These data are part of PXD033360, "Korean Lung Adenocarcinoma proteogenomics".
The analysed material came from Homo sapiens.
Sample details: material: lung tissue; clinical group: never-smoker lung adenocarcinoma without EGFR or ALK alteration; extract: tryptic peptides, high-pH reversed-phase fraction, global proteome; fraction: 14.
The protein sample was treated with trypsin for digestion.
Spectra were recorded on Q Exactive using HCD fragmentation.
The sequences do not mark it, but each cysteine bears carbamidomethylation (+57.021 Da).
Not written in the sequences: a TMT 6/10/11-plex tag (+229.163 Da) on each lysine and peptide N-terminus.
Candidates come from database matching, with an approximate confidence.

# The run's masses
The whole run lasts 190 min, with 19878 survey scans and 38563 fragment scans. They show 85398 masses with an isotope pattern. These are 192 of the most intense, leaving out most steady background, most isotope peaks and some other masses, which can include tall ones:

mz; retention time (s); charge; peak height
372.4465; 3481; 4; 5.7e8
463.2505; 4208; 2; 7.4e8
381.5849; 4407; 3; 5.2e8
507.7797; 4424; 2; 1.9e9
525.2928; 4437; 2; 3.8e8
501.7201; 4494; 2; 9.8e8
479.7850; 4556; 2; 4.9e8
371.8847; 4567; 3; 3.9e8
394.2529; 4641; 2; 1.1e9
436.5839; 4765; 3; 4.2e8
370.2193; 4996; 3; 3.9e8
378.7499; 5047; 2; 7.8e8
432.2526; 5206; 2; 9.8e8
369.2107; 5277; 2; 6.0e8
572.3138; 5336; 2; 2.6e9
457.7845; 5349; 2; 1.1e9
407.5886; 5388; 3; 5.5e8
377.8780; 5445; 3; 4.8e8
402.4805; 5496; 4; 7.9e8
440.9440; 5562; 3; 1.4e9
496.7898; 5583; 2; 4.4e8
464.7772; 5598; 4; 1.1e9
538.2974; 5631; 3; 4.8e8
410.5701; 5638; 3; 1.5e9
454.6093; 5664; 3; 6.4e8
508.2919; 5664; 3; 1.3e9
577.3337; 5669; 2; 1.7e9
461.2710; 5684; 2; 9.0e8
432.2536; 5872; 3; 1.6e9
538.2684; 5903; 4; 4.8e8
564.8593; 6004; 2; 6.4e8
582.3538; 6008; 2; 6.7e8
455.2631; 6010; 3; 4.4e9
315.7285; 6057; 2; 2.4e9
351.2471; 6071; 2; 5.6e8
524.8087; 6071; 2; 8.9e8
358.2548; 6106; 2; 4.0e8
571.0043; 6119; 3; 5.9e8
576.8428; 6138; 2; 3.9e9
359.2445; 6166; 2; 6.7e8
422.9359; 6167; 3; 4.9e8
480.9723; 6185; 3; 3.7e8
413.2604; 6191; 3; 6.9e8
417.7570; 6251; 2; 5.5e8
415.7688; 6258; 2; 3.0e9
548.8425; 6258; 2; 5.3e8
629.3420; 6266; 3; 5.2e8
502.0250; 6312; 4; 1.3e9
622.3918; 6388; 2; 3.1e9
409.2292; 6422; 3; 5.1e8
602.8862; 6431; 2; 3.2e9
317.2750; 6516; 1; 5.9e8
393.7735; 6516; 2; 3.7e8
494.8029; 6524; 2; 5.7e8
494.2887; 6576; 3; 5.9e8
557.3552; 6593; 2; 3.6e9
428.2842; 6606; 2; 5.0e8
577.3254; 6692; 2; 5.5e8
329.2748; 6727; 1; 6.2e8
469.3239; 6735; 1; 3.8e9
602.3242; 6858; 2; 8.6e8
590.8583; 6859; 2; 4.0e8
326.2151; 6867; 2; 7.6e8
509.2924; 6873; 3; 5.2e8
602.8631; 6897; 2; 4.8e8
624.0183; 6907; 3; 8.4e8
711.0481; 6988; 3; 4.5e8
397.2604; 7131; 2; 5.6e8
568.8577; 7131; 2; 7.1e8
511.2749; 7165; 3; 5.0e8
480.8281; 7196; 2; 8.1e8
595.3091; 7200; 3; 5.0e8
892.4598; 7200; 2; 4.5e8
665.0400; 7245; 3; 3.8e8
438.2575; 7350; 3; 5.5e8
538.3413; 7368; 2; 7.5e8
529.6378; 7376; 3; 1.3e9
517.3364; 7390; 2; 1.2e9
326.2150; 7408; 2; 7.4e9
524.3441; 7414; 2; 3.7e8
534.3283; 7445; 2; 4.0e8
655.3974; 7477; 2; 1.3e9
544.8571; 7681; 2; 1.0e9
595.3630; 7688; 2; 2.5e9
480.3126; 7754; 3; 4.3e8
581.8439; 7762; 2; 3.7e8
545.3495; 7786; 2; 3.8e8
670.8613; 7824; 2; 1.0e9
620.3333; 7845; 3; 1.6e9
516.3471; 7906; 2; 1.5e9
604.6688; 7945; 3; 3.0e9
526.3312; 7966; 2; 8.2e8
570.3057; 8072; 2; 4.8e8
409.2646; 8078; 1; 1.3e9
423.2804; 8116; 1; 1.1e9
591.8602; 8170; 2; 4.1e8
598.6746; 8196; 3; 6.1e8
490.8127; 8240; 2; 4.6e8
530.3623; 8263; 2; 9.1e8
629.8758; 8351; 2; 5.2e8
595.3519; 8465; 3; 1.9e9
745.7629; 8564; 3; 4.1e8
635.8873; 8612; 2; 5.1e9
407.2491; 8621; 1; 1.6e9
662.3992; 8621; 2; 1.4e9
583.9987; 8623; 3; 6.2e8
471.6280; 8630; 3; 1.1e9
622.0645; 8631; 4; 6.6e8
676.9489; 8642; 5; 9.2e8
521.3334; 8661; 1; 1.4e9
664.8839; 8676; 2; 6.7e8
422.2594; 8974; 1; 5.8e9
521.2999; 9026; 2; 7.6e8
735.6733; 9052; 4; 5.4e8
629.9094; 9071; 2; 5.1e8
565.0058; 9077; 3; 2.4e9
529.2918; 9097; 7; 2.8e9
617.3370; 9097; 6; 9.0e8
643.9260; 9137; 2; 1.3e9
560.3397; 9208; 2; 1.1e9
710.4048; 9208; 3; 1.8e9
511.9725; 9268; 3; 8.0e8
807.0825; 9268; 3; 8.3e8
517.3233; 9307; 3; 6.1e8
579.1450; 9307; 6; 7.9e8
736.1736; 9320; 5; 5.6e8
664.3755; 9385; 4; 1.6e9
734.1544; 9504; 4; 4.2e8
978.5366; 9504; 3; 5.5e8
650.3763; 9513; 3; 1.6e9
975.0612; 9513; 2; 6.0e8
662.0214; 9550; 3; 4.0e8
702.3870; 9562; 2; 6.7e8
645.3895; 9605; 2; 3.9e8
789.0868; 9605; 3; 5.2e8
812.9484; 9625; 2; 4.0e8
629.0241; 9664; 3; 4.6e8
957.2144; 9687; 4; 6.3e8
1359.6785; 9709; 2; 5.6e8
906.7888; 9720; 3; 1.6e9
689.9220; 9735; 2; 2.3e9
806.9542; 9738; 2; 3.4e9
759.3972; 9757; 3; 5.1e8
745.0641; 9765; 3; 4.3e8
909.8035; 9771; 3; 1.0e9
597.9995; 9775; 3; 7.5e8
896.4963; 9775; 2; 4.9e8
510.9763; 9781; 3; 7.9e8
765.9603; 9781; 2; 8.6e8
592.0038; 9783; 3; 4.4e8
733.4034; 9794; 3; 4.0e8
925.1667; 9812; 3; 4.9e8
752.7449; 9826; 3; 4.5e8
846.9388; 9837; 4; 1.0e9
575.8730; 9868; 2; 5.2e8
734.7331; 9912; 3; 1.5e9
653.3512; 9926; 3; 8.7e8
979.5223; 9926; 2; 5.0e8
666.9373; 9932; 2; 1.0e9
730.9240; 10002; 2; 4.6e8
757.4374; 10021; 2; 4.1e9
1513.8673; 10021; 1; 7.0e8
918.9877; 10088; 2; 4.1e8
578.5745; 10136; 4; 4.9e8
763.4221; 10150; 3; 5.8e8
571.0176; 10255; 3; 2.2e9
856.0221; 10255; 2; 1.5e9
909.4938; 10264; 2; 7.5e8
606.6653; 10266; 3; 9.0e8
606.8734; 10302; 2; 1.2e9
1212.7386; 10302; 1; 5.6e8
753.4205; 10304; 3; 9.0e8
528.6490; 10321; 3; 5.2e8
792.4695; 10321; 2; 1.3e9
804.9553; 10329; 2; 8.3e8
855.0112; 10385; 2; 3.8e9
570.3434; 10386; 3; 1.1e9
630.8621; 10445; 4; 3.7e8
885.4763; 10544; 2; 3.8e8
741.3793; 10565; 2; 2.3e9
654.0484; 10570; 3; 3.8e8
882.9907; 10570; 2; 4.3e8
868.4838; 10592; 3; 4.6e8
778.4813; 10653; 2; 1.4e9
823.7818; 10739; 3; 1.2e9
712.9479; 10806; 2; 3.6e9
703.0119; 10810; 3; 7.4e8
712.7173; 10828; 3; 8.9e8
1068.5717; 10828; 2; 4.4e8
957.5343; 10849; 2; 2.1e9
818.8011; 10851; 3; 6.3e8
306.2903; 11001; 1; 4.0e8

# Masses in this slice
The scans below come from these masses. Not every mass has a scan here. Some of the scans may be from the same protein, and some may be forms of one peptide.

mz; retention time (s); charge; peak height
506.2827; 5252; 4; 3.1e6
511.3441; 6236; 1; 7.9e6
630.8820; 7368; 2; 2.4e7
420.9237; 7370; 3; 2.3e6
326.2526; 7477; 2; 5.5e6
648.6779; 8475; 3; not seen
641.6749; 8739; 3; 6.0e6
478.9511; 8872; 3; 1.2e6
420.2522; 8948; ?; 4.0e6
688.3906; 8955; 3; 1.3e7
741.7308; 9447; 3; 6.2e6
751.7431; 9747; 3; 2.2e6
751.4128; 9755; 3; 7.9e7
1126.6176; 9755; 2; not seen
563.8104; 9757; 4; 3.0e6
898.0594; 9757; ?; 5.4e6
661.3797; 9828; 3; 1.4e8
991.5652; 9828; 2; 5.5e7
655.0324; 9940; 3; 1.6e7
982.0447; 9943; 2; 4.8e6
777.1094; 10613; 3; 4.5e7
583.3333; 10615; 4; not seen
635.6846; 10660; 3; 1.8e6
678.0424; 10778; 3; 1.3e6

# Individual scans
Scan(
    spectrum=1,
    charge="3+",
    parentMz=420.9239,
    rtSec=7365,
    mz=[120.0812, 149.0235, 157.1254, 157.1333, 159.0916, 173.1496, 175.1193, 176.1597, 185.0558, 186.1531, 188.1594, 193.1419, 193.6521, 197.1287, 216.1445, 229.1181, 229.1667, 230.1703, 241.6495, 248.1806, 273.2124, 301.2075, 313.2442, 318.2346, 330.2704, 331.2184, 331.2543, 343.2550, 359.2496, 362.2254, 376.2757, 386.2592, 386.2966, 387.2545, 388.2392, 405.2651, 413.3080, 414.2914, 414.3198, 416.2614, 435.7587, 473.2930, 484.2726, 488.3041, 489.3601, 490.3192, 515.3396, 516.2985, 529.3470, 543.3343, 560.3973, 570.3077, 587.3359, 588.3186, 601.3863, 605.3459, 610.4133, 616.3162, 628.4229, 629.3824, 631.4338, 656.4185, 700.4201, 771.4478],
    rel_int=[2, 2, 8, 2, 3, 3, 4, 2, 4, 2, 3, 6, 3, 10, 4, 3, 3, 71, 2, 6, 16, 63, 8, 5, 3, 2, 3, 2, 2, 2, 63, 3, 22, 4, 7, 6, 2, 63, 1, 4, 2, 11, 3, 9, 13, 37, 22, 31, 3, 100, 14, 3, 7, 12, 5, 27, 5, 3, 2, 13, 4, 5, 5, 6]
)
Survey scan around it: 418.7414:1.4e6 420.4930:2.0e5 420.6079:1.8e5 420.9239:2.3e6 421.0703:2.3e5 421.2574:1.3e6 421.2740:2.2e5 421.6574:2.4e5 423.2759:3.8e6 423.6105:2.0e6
Peaks accounted for:
- b3, 543.3343
- tag ion, 230.1703
- b2, 414.2914
- y1, 376.2757
- b1, 301.2075
- y2, 490.3192
- y3, 605.3459
- a3, 515.3396
- a2, 386.2966
- a1, 273.2124
- y3-NH3, 588.3186
- y2-NH3, 473.2930
- y3-H2O, 587.3359
- b5, 771.4478
- y4-H2O, 700.4201
- b4, 656.4185
- internal ID, 229.1181
- y1-NH3, 359.2496
- a4, 628.4229
Putative peptide: AIEIDNK
How sure: 0.98
Next best: none
From: Mitochondrial import receptor subunit TOM70 (TOMM70, O94826)

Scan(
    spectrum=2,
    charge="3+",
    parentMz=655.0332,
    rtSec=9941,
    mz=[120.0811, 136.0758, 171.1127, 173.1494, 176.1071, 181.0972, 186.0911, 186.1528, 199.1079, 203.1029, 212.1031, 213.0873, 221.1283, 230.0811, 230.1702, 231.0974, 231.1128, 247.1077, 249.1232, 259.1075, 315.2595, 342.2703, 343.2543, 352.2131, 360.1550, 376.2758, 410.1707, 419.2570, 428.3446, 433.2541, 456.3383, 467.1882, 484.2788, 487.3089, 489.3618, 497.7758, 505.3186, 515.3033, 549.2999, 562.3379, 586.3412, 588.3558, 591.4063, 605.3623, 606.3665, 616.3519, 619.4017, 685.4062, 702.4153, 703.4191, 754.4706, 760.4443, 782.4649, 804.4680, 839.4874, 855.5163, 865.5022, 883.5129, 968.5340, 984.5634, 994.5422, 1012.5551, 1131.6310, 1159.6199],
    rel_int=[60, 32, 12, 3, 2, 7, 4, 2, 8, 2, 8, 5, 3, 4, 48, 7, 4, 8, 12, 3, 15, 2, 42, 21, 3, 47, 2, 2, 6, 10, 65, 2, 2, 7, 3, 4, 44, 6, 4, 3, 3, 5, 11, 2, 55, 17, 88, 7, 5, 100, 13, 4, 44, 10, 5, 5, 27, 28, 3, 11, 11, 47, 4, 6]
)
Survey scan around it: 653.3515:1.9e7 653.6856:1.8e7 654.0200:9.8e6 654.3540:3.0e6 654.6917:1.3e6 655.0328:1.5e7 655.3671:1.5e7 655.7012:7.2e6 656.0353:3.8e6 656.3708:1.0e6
Peaks accounted for:
- y4, 703.4191
- b3, 619.4017
- b2, 456.3383
- Imm-F, 120.0811
- y3, 606.3665
- tag ion, 230.1702
- b6, 1012.5551
- y1, 376.2758
- b4, 782.4649
- y2, 505.3186
- b1, 343.2543
- Imm-Y, 136.0758
- b5, 883.5129
- b5-H2O, 865.5022
- y4++, 352.2131
- a1, 315.2595
- a4, 754.4706
- internal FT, 249.1232
- internal TP-CO, 171.1127
- a3, 591.4063
- b6-H2O, 994.5422
- a6, 984.5634
- y5, 804.4680
- internal TP, 199.1079
- internal TE, 231.0974
- y4-H2O, 685.4062
- y2-H2O, 487.3089
- internal TP-H2O, 181.0972
- b7, 1159.6199
- a2, 428.3446
- y3-H2O, 588.3558
- internal TE-H2O, 213.0873
- a5, 855.5163
- a7, 1131.6310
- internal FT-H2O, 231.1128
- internal FT-CO, 221.1283
- internal TE-CO, 203.1029
Putative peptide: LLYYTEFTPTEK
How sure: 0.99
Next best: none
From: Beta-2-microglobulin (B2M, P61769)

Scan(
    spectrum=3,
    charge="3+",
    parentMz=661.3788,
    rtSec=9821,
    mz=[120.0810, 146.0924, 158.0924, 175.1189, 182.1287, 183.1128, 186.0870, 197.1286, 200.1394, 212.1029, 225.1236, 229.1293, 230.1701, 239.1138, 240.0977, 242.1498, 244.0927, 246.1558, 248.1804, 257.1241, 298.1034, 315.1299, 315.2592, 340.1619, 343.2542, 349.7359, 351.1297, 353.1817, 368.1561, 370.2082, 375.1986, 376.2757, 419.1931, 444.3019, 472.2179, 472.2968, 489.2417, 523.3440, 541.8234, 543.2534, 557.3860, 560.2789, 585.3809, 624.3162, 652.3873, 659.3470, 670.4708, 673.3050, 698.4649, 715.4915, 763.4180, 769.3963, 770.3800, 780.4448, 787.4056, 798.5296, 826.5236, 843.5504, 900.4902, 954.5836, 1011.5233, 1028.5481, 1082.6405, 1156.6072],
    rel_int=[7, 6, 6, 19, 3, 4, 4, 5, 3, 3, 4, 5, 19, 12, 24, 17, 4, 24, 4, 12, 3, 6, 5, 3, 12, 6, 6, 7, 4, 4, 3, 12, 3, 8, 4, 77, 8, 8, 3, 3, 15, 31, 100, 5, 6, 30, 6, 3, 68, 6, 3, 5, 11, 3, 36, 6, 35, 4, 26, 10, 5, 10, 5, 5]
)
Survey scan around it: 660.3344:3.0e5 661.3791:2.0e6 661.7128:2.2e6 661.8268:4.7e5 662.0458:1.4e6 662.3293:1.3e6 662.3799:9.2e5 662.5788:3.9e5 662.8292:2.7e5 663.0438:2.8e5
Peaks accounted for:
- b3, 585.3809
- b2, 472.2968
- b4, 698.4649
- y7, 787.4056
- b5, 826.5236
- y5, 560.2789
- y6, 659.3470
- y8, 900.4902
- y2, 246.1558
- y1, 175.1189
- tag ion, 230.1701
- internal LQ, 242.1498
- a3, 557.3860
- b1, 343.2542
- internal QQ, 257.1241
- y7-NH3, 770.3800
- y9, 1028.5481
- b6, 954.5836
- a2, 444.3019
- y4, 489.2417
- internal ANE, 315.1299
- y1-NH3, 158.0924
- a4, 670.4708
- a5, 798.5296
- y2-NH3, 229.1293
- b7, 1082.6405
- a1, 315.2592
- y10, 1156.6072
- y7-H2O, 769.3963
- y9-NH3, 1011.5233
- y4-NH3, 472.2179
- internal NE, 244.0927
- internal AN, 186.0870
- internal LQQ, 370.2082
- y5-NH3, 543.2534
- y3, 375.1986
Putative peptide: LEILQQQLQVANEAR
How sure: 0.99
Next best: none
From: Nuclear mitotic apparatus protein 1 (NUMA1, Q14980)

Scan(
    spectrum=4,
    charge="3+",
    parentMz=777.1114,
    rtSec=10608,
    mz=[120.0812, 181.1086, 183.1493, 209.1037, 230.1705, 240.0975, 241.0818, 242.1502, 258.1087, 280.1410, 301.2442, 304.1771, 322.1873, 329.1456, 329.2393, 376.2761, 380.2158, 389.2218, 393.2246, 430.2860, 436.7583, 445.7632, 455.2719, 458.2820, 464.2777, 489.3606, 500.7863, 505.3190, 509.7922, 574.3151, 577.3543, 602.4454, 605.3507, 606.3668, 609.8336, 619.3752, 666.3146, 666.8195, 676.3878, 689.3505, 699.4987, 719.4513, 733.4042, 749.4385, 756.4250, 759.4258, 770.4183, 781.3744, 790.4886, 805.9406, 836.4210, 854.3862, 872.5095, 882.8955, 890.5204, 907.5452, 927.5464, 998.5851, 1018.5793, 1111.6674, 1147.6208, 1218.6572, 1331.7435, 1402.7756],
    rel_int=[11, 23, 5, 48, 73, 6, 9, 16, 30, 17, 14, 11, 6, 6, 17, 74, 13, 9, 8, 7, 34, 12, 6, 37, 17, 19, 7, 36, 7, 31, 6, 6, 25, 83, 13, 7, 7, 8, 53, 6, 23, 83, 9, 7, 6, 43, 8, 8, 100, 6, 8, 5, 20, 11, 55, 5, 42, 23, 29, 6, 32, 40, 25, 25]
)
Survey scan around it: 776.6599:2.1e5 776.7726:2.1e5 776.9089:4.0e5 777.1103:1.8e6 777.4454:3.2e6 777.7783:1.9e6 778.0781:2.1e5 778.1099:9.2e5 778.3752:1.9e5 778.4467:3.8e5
Peaks accounted for:
- y5, 790.4886
- y4, 719.4513
- y3, 606.3668
- y1, 376.2761
- tag ion, 230.1705
- b6, 890.5204
- b4, 676.3878
- internal AH, 209.1037
- b5-H2O, 759.4258
- y6, 927.5464
- b9, 1218.6572
- b2, 458.2820
- y2, 505.3190
- b8, 1147.6208
- internal QE, 258.1087
- b7, 1018.5793
- b11, 1402.7756
- b3, 605.3507
- b10, 1331.7435
- y7, 998.5851
- internal AH-CO, 181.1086
- b6-H2O, 872.5095
- internal AHA, 280.1410
- b1, 329.2393
- y6++, 464.2777
- internal LQ, 242.1502
- a1, 301.2442
- Imm-F, 120.0812
- b12++, 770.4183
- internal ALAH, 393.2246
- a2, 430.2860
- internal LAH, 322.1873
- y6-H2O++, 455.2719
- internal QEA, 329.1456
- a3, 577.3543
- internal QE-H2O, 240.0975
- y8, 1111.6674
- b13++, 805.9406
Putative peptide: VEFATLQEALAHALTEK
How sure: 0.99
Next best: none
From: Nuclear mitotic apparatus protein 1 (NUMA1, Q14980)

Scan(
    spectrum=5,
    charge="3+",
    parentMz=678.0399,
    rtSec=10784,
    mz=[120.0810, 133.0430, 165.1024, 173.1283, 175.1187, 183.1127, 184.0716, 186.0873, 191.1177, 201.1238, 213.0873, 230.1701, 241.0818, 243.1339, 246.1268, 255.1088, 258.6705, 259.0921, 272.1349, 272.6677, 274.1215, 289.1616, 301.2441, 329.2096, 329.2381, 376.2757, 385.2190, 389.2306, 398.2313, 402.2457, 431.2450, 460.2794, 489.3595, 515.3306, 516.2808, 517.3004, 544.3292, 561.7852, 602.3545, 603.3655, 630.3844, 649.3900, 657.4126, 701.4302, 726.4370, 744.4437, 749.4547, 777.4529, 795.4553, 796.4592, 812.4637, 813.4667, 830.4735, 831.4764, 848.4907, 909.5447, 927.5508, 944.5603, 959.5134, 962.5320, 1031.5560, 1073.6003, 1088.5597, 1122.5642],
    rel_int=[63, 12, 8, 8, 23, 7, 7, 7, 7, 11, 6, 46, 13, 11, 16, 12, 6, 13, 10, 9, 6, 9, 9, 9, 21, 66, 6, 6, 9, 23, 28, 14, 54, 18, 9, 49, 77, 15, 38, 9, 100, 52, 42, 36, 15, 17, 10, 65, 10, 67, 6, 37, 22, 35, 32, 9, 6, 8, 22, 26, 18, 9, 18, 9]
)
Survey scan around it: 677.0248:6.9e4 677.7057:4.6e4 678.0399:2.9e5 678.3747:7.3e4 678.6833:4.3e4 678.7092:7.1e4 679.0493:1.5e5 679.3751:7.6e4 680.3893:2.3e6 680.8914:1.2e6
Peaks accounted for:
- b3, 544.3292
- tag ion, 230.1701
- b4, 657.4126
- b6-H2O, 813.4667
- y6, 701.4302
- b6, 831.4764
- b2, 431.2450
- y1, 175.1187
- y3, 402.2457
- y7, 830.4735
- y8, 959.5134
- y4, 515.3306
- y9, 1088.5597
- b5, 744.4437
- b5-H2O, 726.4370
- y2-NH3, 272.1349
- y2, 289.1616
- b8, 1073.6003
- b7, 944.5603
- y3-NH3, 385.2190
- y7-H2O, 812.4637
Putative peptide: NSLISSLEEEVSILNR
How sure: 0.99
Next best: none
From: Nuclear mitotic apparatus protein 1 (NUMA1, Q14980)

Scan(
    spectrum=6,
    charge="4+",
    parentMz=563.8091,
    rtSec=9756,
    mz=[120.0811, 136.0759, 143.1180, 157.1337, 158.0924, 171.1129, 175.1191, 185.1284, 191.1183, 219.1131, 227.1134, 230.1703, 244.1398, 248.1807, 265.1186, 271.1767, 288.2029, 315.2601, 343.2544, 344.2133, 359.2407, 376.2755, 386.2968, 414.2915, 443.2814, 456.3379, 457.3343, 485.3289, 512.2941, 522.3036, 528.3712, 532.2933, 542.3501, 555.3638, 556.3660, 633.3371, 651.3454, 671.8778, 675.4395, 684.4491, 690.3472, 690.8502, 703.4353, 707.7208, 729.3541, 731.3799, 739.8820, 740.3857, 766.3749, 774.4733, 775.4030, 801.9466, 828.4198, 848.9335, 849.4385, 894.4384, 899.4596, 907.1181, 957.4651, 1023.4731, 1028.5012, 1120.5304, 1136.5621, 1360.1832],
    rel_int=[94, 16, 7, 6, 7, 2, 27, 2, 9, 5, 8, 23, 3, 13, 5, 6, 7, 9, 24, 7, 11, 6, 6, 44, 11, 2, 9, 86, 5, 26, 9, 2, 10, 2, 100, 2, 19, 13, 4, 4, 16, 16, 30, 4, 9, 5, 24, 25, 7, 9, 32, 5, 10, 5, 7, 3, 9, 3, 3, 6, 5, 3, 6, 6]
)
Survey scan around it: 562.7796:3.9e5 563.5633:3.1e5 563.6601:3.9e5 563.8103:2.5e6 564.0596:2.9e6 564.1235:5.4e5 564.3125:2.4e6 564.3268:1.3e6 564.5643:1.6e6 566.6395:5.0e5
Peaks accounted for:
- b4, 556.3660
- Imm-F, 120.0811
- b3, 485.3289
- b2, 414.2915
- y13++, 775.4030
- b5, 703.4353
- y1, 175.1191
- y4, 522.3036
- y12++ M+1, 740.3857
- b1, 343.2544
- y12++, 739.8820
- tag ion, 230.1703
- y5, 651.3454
- y11++ M+1, 690.8502
- y11++, 690.3472
- Imm-Y, 136.0759
- y3, 359.2407
- a4, 528.3712
- internal AF-CO, 191.1183
- b6, 774.4733
- a3, 457.3343
- a1, 315.2601
- y1-NH3, 158.0924
- internal AV-CO, 143.1180
- y2, 288.2029
- y6, 766.3749
- y14++ M+1, 849.4385
- y8, 1023.4731
- a2, 386.2968
- y9, 1136.5621
- y2-NH3, 271.1767
- internal AL-CO, 157.1337
- internal AF, 219.1131
- y14++, 848.9335
- a5, 675.4395
- y7, 894.4384
- internal SR, 244.1398
- internal AV, 171.1129
- internal AL, 185.1284
- y5-H2O, 633.3371
Putative peptide: LAAAFAVSRLEQDEYALR
How sure: 0.99
Next best: none
From: Trifunctional enzyme subunit beta, mitochondrial (HADHB, P55084)

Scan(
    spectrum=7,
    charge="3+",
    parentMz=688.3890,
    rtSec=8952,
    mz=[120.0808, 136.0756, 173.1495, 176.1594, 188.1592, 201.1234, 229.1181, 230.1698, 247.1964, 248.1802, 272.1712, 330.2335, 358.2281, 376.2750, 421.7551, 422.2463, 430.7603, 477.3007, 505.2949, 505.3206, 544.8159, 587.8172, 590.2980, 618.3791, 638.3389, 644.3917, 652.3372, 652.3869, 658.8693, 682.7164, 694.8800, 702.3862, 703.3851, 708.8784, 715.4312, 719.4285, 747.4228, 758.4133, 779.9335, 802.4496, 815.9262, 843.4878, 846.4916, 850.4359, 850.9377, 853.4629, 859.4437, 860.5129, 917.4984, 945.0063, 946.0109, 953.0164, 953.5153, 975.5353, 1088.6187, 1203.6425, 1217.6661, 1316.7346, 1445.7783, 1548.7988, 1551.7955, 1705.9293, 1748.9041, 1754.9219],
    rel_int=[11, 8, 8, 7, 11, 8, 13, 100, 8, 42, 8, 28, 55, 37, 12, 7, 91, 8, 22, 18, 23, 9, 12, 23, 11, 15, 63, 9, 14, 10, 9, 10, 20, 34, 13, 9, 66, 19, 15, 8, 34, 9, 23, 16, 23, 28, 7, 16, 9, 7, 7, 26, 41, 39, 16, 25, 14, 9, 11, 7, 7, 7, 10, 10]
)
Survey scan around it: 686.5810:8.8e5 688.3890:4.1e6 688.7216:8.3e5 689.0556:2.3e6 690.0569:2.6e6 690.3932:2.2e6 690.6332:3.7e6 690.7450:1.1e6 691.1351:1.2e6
Peaks accounted for:
- tag ion, 230.1698
- y5++, 430.7603
- b4, 747.4228
- b1, 358.2281
- b6, 975.5353
- y1, 376.2750
- y12++, 853.4629
- a1, 330.2335
- b8, 1203.6425
- b5, 846.4916
- y7++, 544.8159
- b3, 618.3791
- b2, 505.2949
- y2, 505.3206
- y5, 860.5129
- b7, 1088.6187
- y3-NH3, 644.3917
- y9++, 658.8693
- y8, 1217.6661
- y4-NH3, 715.4312
- internal EV, 229.1181
- y5-H2O++, 421.7551
- y10, 1445.7783
- Imm-F, 120.0808
- p-NH3+++, 682.7164
- y9, 1316.7346
- y5-NH3, 843.4878
- a4, 719.4285
- a2, 477.3007
- internal EV-CO, 201.1234
- y5-NH3++, 422.2463
- y12, 1705.9293
Putative peptide: QFLEVELDQAREK
How sure: 0.99
Next best: none
From: Nuclear mitotic apparatus protein 1 (NUMA1, Q14980)

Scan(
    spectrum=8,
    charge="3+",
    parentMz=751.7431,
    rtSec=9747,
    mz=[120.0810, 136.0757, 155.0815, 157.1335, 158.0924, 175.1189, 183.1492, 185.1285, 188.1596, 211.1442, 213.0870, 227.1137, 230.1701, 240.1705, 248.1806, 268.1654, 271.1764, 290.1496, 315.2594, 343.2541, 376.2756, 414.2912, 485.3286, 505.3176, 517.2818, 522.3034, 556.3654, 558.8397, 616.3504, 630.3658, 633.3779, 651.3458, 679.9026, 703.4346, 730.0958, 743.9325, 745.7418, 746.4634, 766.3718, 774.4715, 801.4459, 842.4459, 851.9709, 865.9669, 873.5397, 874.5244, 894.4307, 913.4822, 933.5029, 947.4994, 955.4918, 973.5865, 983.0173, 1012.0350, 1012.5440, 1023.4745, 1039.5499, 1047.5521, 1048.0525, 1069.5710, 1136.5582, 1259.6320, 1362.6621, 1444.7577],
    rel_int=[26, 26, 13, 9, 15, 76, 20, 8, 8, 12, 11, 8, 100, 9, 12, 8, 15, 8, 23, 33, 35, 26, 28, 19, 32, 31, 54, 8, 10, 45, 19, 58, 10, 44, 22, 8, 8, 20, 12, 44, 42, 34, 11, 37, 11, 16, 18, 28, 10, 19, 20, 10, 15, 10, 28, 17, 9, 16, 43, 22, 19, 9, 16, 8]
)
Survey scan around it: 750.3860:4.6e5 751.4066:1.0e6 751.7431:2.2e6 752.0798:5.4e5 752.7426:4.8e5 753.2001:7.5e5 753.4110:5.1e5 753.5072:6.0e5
Peaks accounted for:
- tag ion, 230.1701
- y1, 175.1189
- y5, 651.3458
- b4, 556.3654
- b6, 774.4715
- b5, 703.4346
- b13++, 801.4459
- b14++, 865.9669
- b1, 343.2541
- y4, 522.3034
- b3, 485.3286
- Imm-Y, 136.0757
- Imm-F, 120.0810
- b2, 414.2912
- a1, 315.2594
- y17++, 955.4918
- b15++, 947.4994
- y9, 1136.5582
- y7, 894.4307
- y8, 1023.4745
- y11-NH3, 1362.6621
- y2-NH3, 271.1764
- b16++, 983.0173
- y1-NH3, 158.0924
- y6, 766.3718
- b7, 873.5397
- b11++, 679.9026
- internal AL-CO, 157.1335
- b17++, 1039.5499
- b9++, 558.8397
- p-NH3+++, 745.7418
- internal AAF, 290.1496
- internal AL, 185.1285
- b12++, 743.9325
Putative peptide: LAAAFAVSRLEQDEYALR picked at isotope +1
How sure: 0.90
Next best: none
From: Trifunctional enzyme subunit beta, mitochondrial (HADHB, P55084)

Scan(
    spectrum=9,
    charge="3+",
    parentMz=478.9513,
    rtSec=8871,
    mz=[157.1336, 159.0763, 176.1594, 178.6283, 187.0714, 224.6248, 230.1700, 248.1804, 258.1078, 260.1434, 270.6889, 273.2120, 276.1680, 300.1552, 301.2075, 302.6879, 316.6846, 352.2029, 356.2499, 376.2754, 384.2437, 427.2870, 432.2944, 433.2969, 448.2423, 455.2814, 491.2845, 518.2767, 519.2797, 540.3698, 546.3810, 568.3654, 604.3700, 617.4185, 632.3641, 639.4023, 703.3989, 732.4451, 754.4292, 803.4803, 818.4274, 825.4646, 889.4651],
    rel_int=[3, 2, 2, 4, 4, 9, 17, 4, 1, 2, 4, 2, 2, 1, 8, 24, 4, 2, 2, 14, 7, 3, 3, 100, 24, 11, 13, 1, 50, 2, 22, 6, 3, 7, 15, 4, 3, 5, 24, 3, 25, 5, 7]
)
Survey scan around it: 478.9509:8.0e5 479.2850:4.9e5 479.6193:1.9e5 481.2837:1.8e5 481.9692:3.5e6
Peaks accounted for:
- y2, 433.2969
- b3, 519.2797
- b6, 818.4274
- b6-CH4SO, 754.4292
- b2, 448.2423
- y3, 546.3810
- tag ion, 230.1700
- b4, 632.3641
- y1, 376.2754
- a3, 491.2845
- b3-CH4SO, 455.2814
- b1, 301.2075
- b7, 889.4651
- y4, 617.4185
- b2-CH4SO, 384.2437
- b4-CH4SO, 568.3654
- b7-CH4SO, 825.4646
- y5, 732.4451
- internal AD, 187.0714
- b5-CH4SO, 639.4023
- y6, 803.4803
- a4, 604.3700
- b5, 703.3989
- a1, 273.2120
- internal AD-CO, 159.0763
- internal IAD, 300.1552
- internal ADA, 258.1078
Putative peptide: AM[+15.9949]AIADALGK
How sure: 0.99
Next best: none
From: UDP-glucuronosyltransferase 1A10 (UGT1A10, Q9HAW8) (or a close relative)

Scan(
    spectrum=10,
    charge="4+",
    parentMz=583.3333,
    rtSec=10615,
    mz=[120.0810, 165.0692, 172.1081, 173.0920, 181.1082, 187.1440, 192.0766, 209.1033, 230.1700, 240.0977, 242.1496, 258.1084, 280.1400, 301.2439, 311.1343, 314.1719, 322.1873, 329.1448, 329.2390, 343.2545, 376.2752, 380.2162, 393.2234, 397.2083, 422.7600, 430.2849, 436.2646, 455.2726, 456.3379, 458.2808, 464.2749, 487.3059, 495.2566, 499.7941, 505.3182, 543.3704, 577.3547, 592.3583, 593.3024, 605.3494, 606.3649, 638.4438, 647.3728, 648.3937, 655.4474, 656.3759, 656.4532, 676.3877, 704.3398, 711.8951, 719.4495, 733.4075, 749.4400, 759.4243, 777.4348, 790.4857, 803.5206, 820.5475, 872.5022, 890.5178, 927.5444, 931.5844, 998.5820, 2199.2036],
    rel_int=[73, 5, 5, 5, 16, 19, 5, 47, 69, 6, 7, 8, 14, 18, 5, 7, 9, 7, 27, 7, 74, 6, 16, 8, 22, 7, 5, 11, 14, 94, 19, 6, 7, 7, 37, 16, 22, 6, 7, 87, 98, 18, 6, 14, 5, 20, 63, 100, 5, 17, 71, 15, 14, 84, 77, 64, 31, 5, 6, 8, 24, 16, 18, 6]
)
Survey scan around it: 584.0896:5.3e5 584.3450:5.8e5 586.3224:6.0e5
Peaks accounted for:
- b4, 676.3877
- y3, 606.3649
- b2, 458.2808
- b3, 605.3494
- b5-H2O, 759.4243
- b5, 777.4348
- y1, 376.2752
- Imm-F, 120.0810
- y4, 719.4495
- tag ion, 230.1700
- y5, 790.4857
- internal AH, 209.1033
- y2, 505.3182
- b1, 329.2390
- y6, 927.5444
- a3, 577.3547
- y10++, 656.3759
- y6++, 464.2749
- a1, 301.2439
- y7, 998.5820
- y11-NH3++, 711.8951
- internal AH-CO, 181.1082
- internal ALAH, 393.2234
- a5, 749.4400
- internal AHA, 280.1400
- a4, 648.3937
- y6-H2O++, 455.2726
- internal LAH, 322.1873
- internal QE, 258.1084
- b6, 890.5178
- a2, 430.2849
- internal LQ, 242.1496
- internal EAL, 314.1719
- internal QEA, 329.1448
- y7++, 499.7941
- y10-H2O++, 647.3728
- internal QE-H2O, 240.0977
- y2-H2O, 487.3059
- b6-H2O, 872.5022
- internal QEA-H2O, 311.1343
- internal AT, 173.0920
Putative peptide: VEFATLQEALAHALTEK picked at isotope +1
How sure: 0.95
Next best: none
From: Nuclear mitotic apparatus protein 1 (NUMA1, Q14980)

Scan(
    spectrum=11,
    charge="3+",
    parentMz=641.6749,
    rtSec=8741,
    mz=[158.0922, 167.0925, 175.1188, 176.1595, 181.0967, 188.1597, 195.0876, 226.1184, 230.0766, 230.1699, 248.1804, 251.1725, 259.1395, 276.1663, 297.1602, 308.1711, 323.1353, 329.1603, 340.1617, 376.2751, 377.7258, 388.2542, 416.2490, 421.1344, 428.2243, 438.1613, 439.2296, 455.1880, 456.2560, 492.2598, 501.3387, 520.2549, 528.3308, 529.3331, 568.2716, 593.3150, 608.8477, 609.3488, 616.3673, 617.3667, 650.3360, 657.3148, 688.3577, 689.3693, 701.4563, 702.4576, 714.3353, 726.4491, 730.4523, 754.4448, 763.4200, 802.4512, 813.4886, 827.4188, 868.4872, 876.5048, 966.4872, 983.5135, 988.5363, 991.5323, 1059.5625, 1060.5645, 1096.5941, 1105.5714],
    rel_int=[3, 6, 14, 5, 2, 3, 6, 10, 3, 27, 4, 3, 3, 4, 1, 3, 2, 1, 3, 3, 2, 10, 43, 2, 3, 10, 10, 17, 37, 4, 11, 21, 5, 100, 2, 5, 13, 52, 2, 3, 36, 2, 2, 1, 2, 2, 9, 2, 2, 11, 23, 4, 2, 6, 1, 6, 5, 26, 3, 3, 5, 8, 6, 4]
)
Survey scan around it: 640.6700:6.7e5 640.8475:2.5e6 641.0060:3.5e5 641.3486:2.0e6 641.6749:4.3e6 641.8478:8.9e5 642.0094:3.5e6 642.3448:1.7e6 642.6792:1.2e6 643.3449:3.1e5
Peaks accounted for:
- b2, 529.3331
- b1, 416.2490
- y4-CH4SO, 456.2560
- y6-CH4SO, 650.3360
- tag ion, 230.1699
- b6, 983.5135
- y7-CH4SO, 763.4200
- y4, 520.2549
- internal PQND, 455.1880
- y1, 175.1188
- b4, 754.4448
- a2, 501.3387
- internal PQ, 226.1184
- a1, 388.2542
- y6, 714.3353
- y8-CH4SO, 876.5048
- internal GH-CO, 167.0925
- internal GH, 195.0876
- b7, 1096.5941
- y7, 827.4188
- y5-CH4SO, 593.3150
- b6-NH3, 966.4872
- y10-CH4SO, 1105.5714
- y2, 276.1663
- internal PQN, 340.1617
- y9-CH4SO, 991.5323
- internal ND, 230.0766
- y1-NH3, 158.0922
- internal LGH, 308.1711
- y2-NH3, 259.1395
- a4, 726.4491
- y5, 657.3148
- internal PQNDL, 568.2716
- b5, 868.4872
- y5++, 329.1603
- y5-CH4SO++, 297.1602
Putative peptide: WLPQNDLLGHPM[+15.9949]TR
How sure: 0.99
Next best: none
From: UDP-glucuronosyltransferase 1A10 (UGT1A10, Q9HAW8) (or a close relative)

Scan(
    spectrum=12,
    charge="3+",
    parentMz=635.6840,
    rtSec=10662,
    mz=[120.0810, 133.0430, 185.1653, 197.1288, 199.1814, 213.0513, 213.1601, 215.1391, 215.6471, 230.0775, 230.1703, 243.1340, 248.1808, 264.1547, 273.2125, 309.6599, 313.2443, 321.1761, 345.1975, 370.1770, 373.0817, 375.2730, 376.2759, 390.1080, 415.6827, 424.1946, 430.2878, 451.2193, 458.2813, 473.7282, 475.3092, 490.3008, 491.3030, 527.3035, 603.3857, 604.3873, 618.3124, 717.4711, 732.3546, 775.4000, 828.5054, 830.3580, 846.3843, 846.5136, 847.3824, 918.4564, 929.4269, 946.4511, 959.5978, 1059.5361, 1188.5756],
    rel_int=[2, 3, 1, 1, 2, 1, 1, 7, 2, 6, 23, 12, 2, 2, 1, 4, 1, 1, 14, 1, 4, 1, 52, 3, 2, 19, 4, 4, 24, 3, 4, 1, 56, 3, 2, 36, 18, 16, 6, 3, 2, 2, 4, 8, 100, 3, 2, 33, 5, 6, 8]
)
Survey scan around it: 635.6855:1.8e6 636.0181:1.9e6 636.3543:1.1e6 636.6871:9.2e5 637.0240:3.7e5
Peaks accounted for:
- b5, 847.3824
- y2, 491.3030
- y1, 376.2759
- y3, 604.3873
- b6, 946.4511
- b2, 458.2813
- tag ion, 230.1703
- b3, 618.3124
- y4, 717.4711
- b1, 345.1975
- internal LE, 243.1340
- b8, 1188.5756
- y5, 846.5136
- internal LE-CO, 215.1391
- b7, 1059.5361
- internal ND, 230.0775
- b4, 732.3546
- y6, 959.5978
- a2, 430.2878
- a6, 918.4564
- Imm-C(cam), 133.0430
- internal CND, 390.1080
- b5-NH3, 830.3580
- y5-H2O, 828.5054
- b6-NH3, 929.4269
- internal VL, 213.1601
- internal VL-CO, 185.1653
Putative peptide: DICNDVLELLDK
How sure: 0.99
Next best: none
From: 14-3-3 protein beta/alpha (YWHAB, P31946)

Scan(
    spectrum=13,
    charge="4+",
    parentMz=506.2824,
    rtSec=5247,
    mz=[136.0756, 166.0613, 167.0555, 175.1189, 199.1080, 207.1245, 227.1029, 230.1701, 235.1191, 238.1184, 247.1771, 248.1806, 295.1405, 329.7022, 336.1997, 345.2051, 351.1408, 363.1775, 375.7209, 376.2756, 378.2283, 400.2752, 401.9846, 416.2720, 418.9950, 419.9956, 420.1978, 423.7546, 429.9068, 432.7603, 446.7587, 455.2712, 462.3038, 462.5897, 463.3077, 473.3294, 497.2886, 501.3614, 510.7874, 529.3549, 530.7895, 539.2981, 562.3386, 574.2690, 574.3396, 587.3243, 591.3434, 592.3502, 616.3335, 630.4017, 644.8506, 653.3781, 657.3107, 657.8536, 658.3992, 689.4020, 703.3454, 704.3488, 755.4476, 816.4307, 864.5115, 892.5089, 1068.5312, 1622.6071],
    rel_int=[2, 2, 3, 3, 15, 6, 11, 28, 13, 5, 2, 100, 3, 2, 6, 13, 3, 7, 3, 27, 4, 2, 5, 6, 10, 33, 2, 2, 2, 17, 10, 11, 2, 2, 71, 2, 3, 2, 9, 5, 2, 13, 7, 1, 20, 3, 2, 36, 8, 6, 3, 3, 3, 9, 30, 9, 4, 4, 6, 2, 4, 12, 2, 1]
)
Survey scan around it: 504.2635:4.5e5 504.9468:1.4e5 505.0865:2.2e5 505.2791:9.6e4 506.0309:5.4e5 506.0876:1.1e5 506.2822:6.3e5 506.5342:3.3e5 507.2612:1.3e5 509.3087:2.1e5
Peaks accounted for:
- y2, 463.3077
- y3, 592.3502
- b4, 658.3992
- tag ion, 230.1701
- y1, 376.2756
- y3-H2O, 574.3396
- internal TP, 199.1080
- y4++, 345.2051
- b8++, 539.2981
- internal PH, 235.1191
- b6, 892.5089
- internal EP, 227.1029
- b6++, 446.7587
- b7++, 510.7874
- b11-H2O++, 657.8536
- y4, 689.4020
- b10++, 616.3335
- internal PHQ, 363.1775
- y4-H2O++, 336.1997
- b2, 416.2720
- a4, 630.4017
- b5, 755.4476
- internal PH-CO, 207.1245
- b3, 529.3549
- a6, 864.5115
- internal PHQG, 420.1978
- a3, 501.3614
- b8-NH3++, 530.7895
- internal PHQGPG, 574.2690
Putative peptide: VSLEPHQGPGTPESK picked at isotope +1
How sure: 0.99
Next best: none
From: Nuclear mitotic apparatus protein 1 (NUMA1, Q14980)

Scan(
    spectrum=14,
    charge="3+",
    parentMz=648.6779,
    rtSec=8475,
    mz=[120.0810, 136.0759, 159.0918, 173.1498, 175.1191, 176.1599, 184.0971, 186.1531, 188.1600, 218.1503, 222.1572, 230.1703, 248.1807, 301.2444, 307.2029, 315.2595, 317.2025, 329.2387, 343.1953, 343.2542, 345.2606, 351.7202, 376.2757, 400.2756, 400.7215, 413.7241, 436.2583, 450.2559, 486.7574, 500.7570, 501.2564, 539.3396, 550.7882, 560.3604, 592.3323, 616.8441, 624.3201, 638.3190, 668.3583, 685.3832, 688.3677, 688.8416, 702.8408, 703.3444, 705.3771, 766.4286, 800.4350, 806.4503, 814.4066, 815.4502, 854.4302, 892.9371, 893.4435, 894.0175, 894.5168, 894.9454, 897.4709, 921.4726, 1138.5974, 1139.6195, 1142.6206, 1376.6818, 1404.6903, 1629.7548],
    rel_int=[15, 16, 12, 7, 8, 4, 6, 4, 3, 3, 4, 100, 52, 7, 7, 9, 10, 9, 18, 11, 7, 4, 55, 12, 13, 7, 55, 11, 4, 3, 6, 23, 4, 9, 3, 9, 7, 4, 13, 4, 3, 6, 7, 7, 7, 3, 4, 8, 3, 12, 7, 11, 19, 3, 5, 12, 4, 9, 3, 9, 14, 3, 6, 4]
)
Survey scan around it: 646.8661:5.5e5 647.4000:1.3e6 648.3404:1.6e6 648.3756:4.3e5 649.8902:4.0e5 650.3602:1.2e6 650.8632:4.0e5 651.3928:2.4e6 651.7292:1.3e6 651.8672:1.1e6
Peaks accounted for:
- tag ion, 230.1703
- y1, 376.2757
- y2, 539.3396
- b4++, 343.1953
- Imm-Y, 136.0759
- Imm-F, 120.0810
- b4-NH3, 668.3583
- y4, 815.4502
- Imm-W, 159.0918
- b1, 317.2025
- b9++ M+1, 703.3444
- b9++, 702.8408
- b5-NH3, 854.4302
- b6++ M+1, 501.2564
- b4, 685.3832
- b8++, 638.3190
- b6++, 500.7570
Putative peptide: SPRDWEQFEYK picked at isotope +1
How sure: 0.90
Next best: none
From: Nuclear mitotic apparatus protein 1 (NUMA1, Q14980)

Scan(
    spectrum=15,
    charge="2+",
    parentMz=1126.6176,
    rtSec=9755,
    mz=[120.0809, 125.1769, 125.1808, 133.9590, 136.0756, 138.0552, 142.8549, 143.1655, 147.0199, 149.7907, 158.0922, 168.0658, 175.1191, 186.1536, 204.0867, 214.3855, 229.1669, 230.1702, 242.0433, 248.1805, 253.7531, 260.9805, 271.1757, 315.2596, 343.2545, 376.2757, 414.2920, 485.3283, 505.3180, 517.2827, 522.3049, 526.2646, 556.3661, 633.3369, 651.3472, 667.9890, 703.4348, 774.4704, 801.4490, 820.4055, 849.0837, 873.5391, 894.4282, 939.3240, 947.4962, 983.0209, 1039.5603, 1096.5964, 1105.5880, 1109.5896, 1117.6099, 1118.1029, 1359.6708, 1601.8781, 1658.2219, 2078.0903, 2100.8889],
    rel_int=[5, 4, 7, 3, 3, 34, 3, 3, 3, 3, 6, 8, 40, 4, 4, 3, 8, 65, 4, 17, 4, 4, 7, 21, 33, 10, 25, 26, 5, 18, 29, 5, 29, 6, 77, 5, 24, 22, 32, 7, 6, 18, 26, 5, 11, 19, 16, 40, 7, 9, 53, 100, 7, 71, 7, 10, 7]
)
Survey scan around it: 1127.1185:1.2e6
Same neutral mass as scan 6, in a different charge state and at about the same time. Recurring here: that scan's b3, b4, b5, b6, y1, y4, y5 and y7.
Peaks accounted for:
- p-NH3++, 1118.1029
- y5, 651.3472
- b13, 1601.8781
- tag ion, 230.1702
- p-H2O++, 1117.6099
- y1, 175.1191
- b1, 343.2545
- b13++, 801.4490
- y4, 522.3049
- b4, 556.3661
- y7, 894.4282
- b3, 485.3283
- b2, 414.2920
- b5, 703.4348
- b6, 774.4704
- a1, 315.2596
- b16++, 983.0209
- b7, 873.5391
- b17++, 1039.5603
- b15++, 947.4962
- y2-NH3, 271.1757
- y5-H2O, 633.3369
- y1-NH3, 158.0922
- Imm-F, 120.0809
- Imm-Y, 136.0756
Putative peptide: LAAAFAVSRLEQDEYALR
How sure: 0.99
Next best: none
From: Trifunctional enzyme subunit beta, mitochondrial (HADHB, P55084)

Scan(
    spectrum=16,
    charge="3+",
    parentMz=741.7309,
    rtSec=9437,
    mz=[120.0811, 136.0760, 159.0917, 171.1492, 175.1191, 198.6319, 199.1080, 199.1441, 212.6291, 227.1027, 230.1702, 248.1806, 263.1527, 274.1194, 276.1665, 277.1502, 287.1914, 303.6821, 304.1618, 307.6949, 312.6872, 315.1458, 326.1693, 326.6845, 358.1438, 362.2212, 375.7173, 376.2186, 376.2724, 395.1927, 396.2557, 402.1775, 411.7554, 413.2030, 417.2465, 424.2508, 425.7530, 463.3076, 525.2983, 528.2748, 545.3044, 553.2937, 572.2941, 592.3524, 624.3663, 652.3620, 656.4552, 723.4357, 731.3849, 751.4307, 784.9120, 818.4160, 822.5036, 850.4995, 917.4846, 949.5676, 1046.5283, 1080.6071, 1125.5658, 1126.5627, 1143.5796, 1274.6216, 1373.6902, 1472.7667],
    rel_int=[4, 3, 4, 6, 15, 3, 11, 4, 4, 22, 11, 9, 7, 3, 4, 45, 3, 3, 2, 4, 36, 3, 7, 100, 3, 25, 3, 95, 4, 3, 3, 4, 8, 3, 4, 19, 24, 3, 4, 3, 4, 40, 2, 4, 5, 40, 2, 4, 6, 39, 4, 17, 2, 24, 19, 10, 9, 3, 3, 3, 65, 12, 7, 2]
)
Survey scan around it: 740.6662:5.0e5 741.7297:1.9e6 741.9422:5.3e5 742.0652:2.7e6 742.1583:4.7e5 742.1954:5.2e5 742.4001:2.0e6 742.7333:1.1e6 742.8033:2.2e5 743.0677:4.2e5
Peaks accounted for:
- b4++, 326.6845
- b5++, 376.2186
- y9, 1143.5796
- b3++, 277.1502
- b3, 553.2937
- b4, 652.3620
- b5, 751.4307
- b6, 850.4995
- b6++, 425.7530
- internal PE, 227.1027
- b2, 424.2508
- y7, 917.4846
- y6, 818.4160
- y1, 175.1191
- y10, 1274.6216
- tag ion, 230.1702
- internal PE-CO, 199.1080
- b7, 949.5676
- y8, 1046.5283
- internal PEV, 326.1693
- y11, 1373.6902
- y5, 731.3849
- internal VV-CO, 171.1492
- a4, 624.3663
- b2++, 212.6291
- a5, 723.4357
- y3, 417.2465
- internal VV, 199.1441
- a3, 525.2983
- Imm-W, 159.0917
- internal SWQ, 402.1775
- y4, 545.3044
- internal PEVS, 413.2030
- y9-NH3, 1126.5627
- b1, 287.1914
- internal WQ, 315.1458
- y9-H2O, 1125.5658
- a2, 396.2557
- internal MPE, 358.1438
- b8, 1080.6071
- internal SW, 274.1194
- y4-NH3, 528.2748
- y12, 1472.7667
- a6, 822.5036
- y9++, 572.2941
- y2, 304.1618
Putative peptide: GHEVVVVMPEVSWQLER
How sure: 0.99
Next best: none
From: UDP-glucuronosyltransferase 1A10 (UGT1A10, Q9HAW8)

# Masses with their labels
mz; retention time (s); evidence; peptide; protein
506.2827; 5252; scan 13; VSLEPHQGPGTPESK picked at isotope +1; NUMA1
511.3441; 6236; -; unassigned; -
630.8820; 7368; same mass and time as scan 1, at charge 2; AIEIDNK; TOMM70
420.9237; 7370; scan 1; AIEIDNK; TOMM70
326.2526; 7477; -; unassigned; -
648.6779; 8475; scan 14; SPRDWEQFEYK picked at isotope +1; NUMA1
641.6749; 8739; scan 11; WLPQNDLLGHPM[+15.9949]TR; UGT1A10 (or a close relative)
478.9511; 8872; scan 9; AM[+15.9949]AIADALGK; UGT1A10 (or a close relative)
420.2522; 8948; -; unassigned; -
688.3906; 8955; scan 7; QFLEVELDQAREK; NUMA1
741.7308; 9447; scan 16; GHEVVVVMPEVSWQLER; UGT1A10
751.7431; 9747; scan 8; LAAAFAVSRLEQDEYALR picked at isotope +1; HADHB
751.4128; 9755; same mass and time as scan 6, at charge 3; LAAAFAVSRLEQDEYALR; HADHB
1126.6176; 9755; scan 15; LAAAFAVSRLEQDEYALR; HADHB
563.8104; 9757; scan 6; LAAAFAVSRLEQDEYALR; HADHB
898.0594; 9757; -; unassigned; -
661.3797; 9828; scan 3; LEILQQQLQVANEAR; NUMA1
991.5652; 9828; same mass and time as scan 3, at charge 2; LEILQQQLQVANEAR; NUMA1
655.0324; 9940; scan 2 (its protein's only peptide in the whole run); LLYYTEFTPTEK; B2M (rests on one peptide)
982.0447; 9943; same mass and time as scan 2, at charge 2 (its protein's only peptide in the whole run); LLYYTEFTPTEK; B2M (rests on one peptide)
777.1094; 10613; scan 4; VEFATLQEALAHALTEK; NUMA1
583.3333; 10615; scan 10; VEFATLQEALAHALTEK picked at isotope +1; NUMA1
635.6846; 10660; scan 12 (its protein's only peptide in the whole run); DICNDVLELLDK; YWHAB (rests on one peptide)
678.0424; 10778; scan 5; NSLISSLEEEVSILNR; NUMA1

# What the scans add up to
- Scans 3, 4, 5, 7, 10, 13 and 14: 6 peptides of Nuclear mitotic apparatus protein 1 (NUMA1, Q14980). These scans cover residues 112-122, 617-631, 1043-1059, 1224-1239, 1463-1475 and 1990-2004 of its 2115 residues.
- Scans 9, 11 and 16: 3 peptides of UDP-glucuronosyltransferase 1A10 (UGT1A10, Q9HAW8). These scans cover residues 52-68, 316-325 and 351-364 of its 530 residues. 2 of the peptides could also come from a close relative.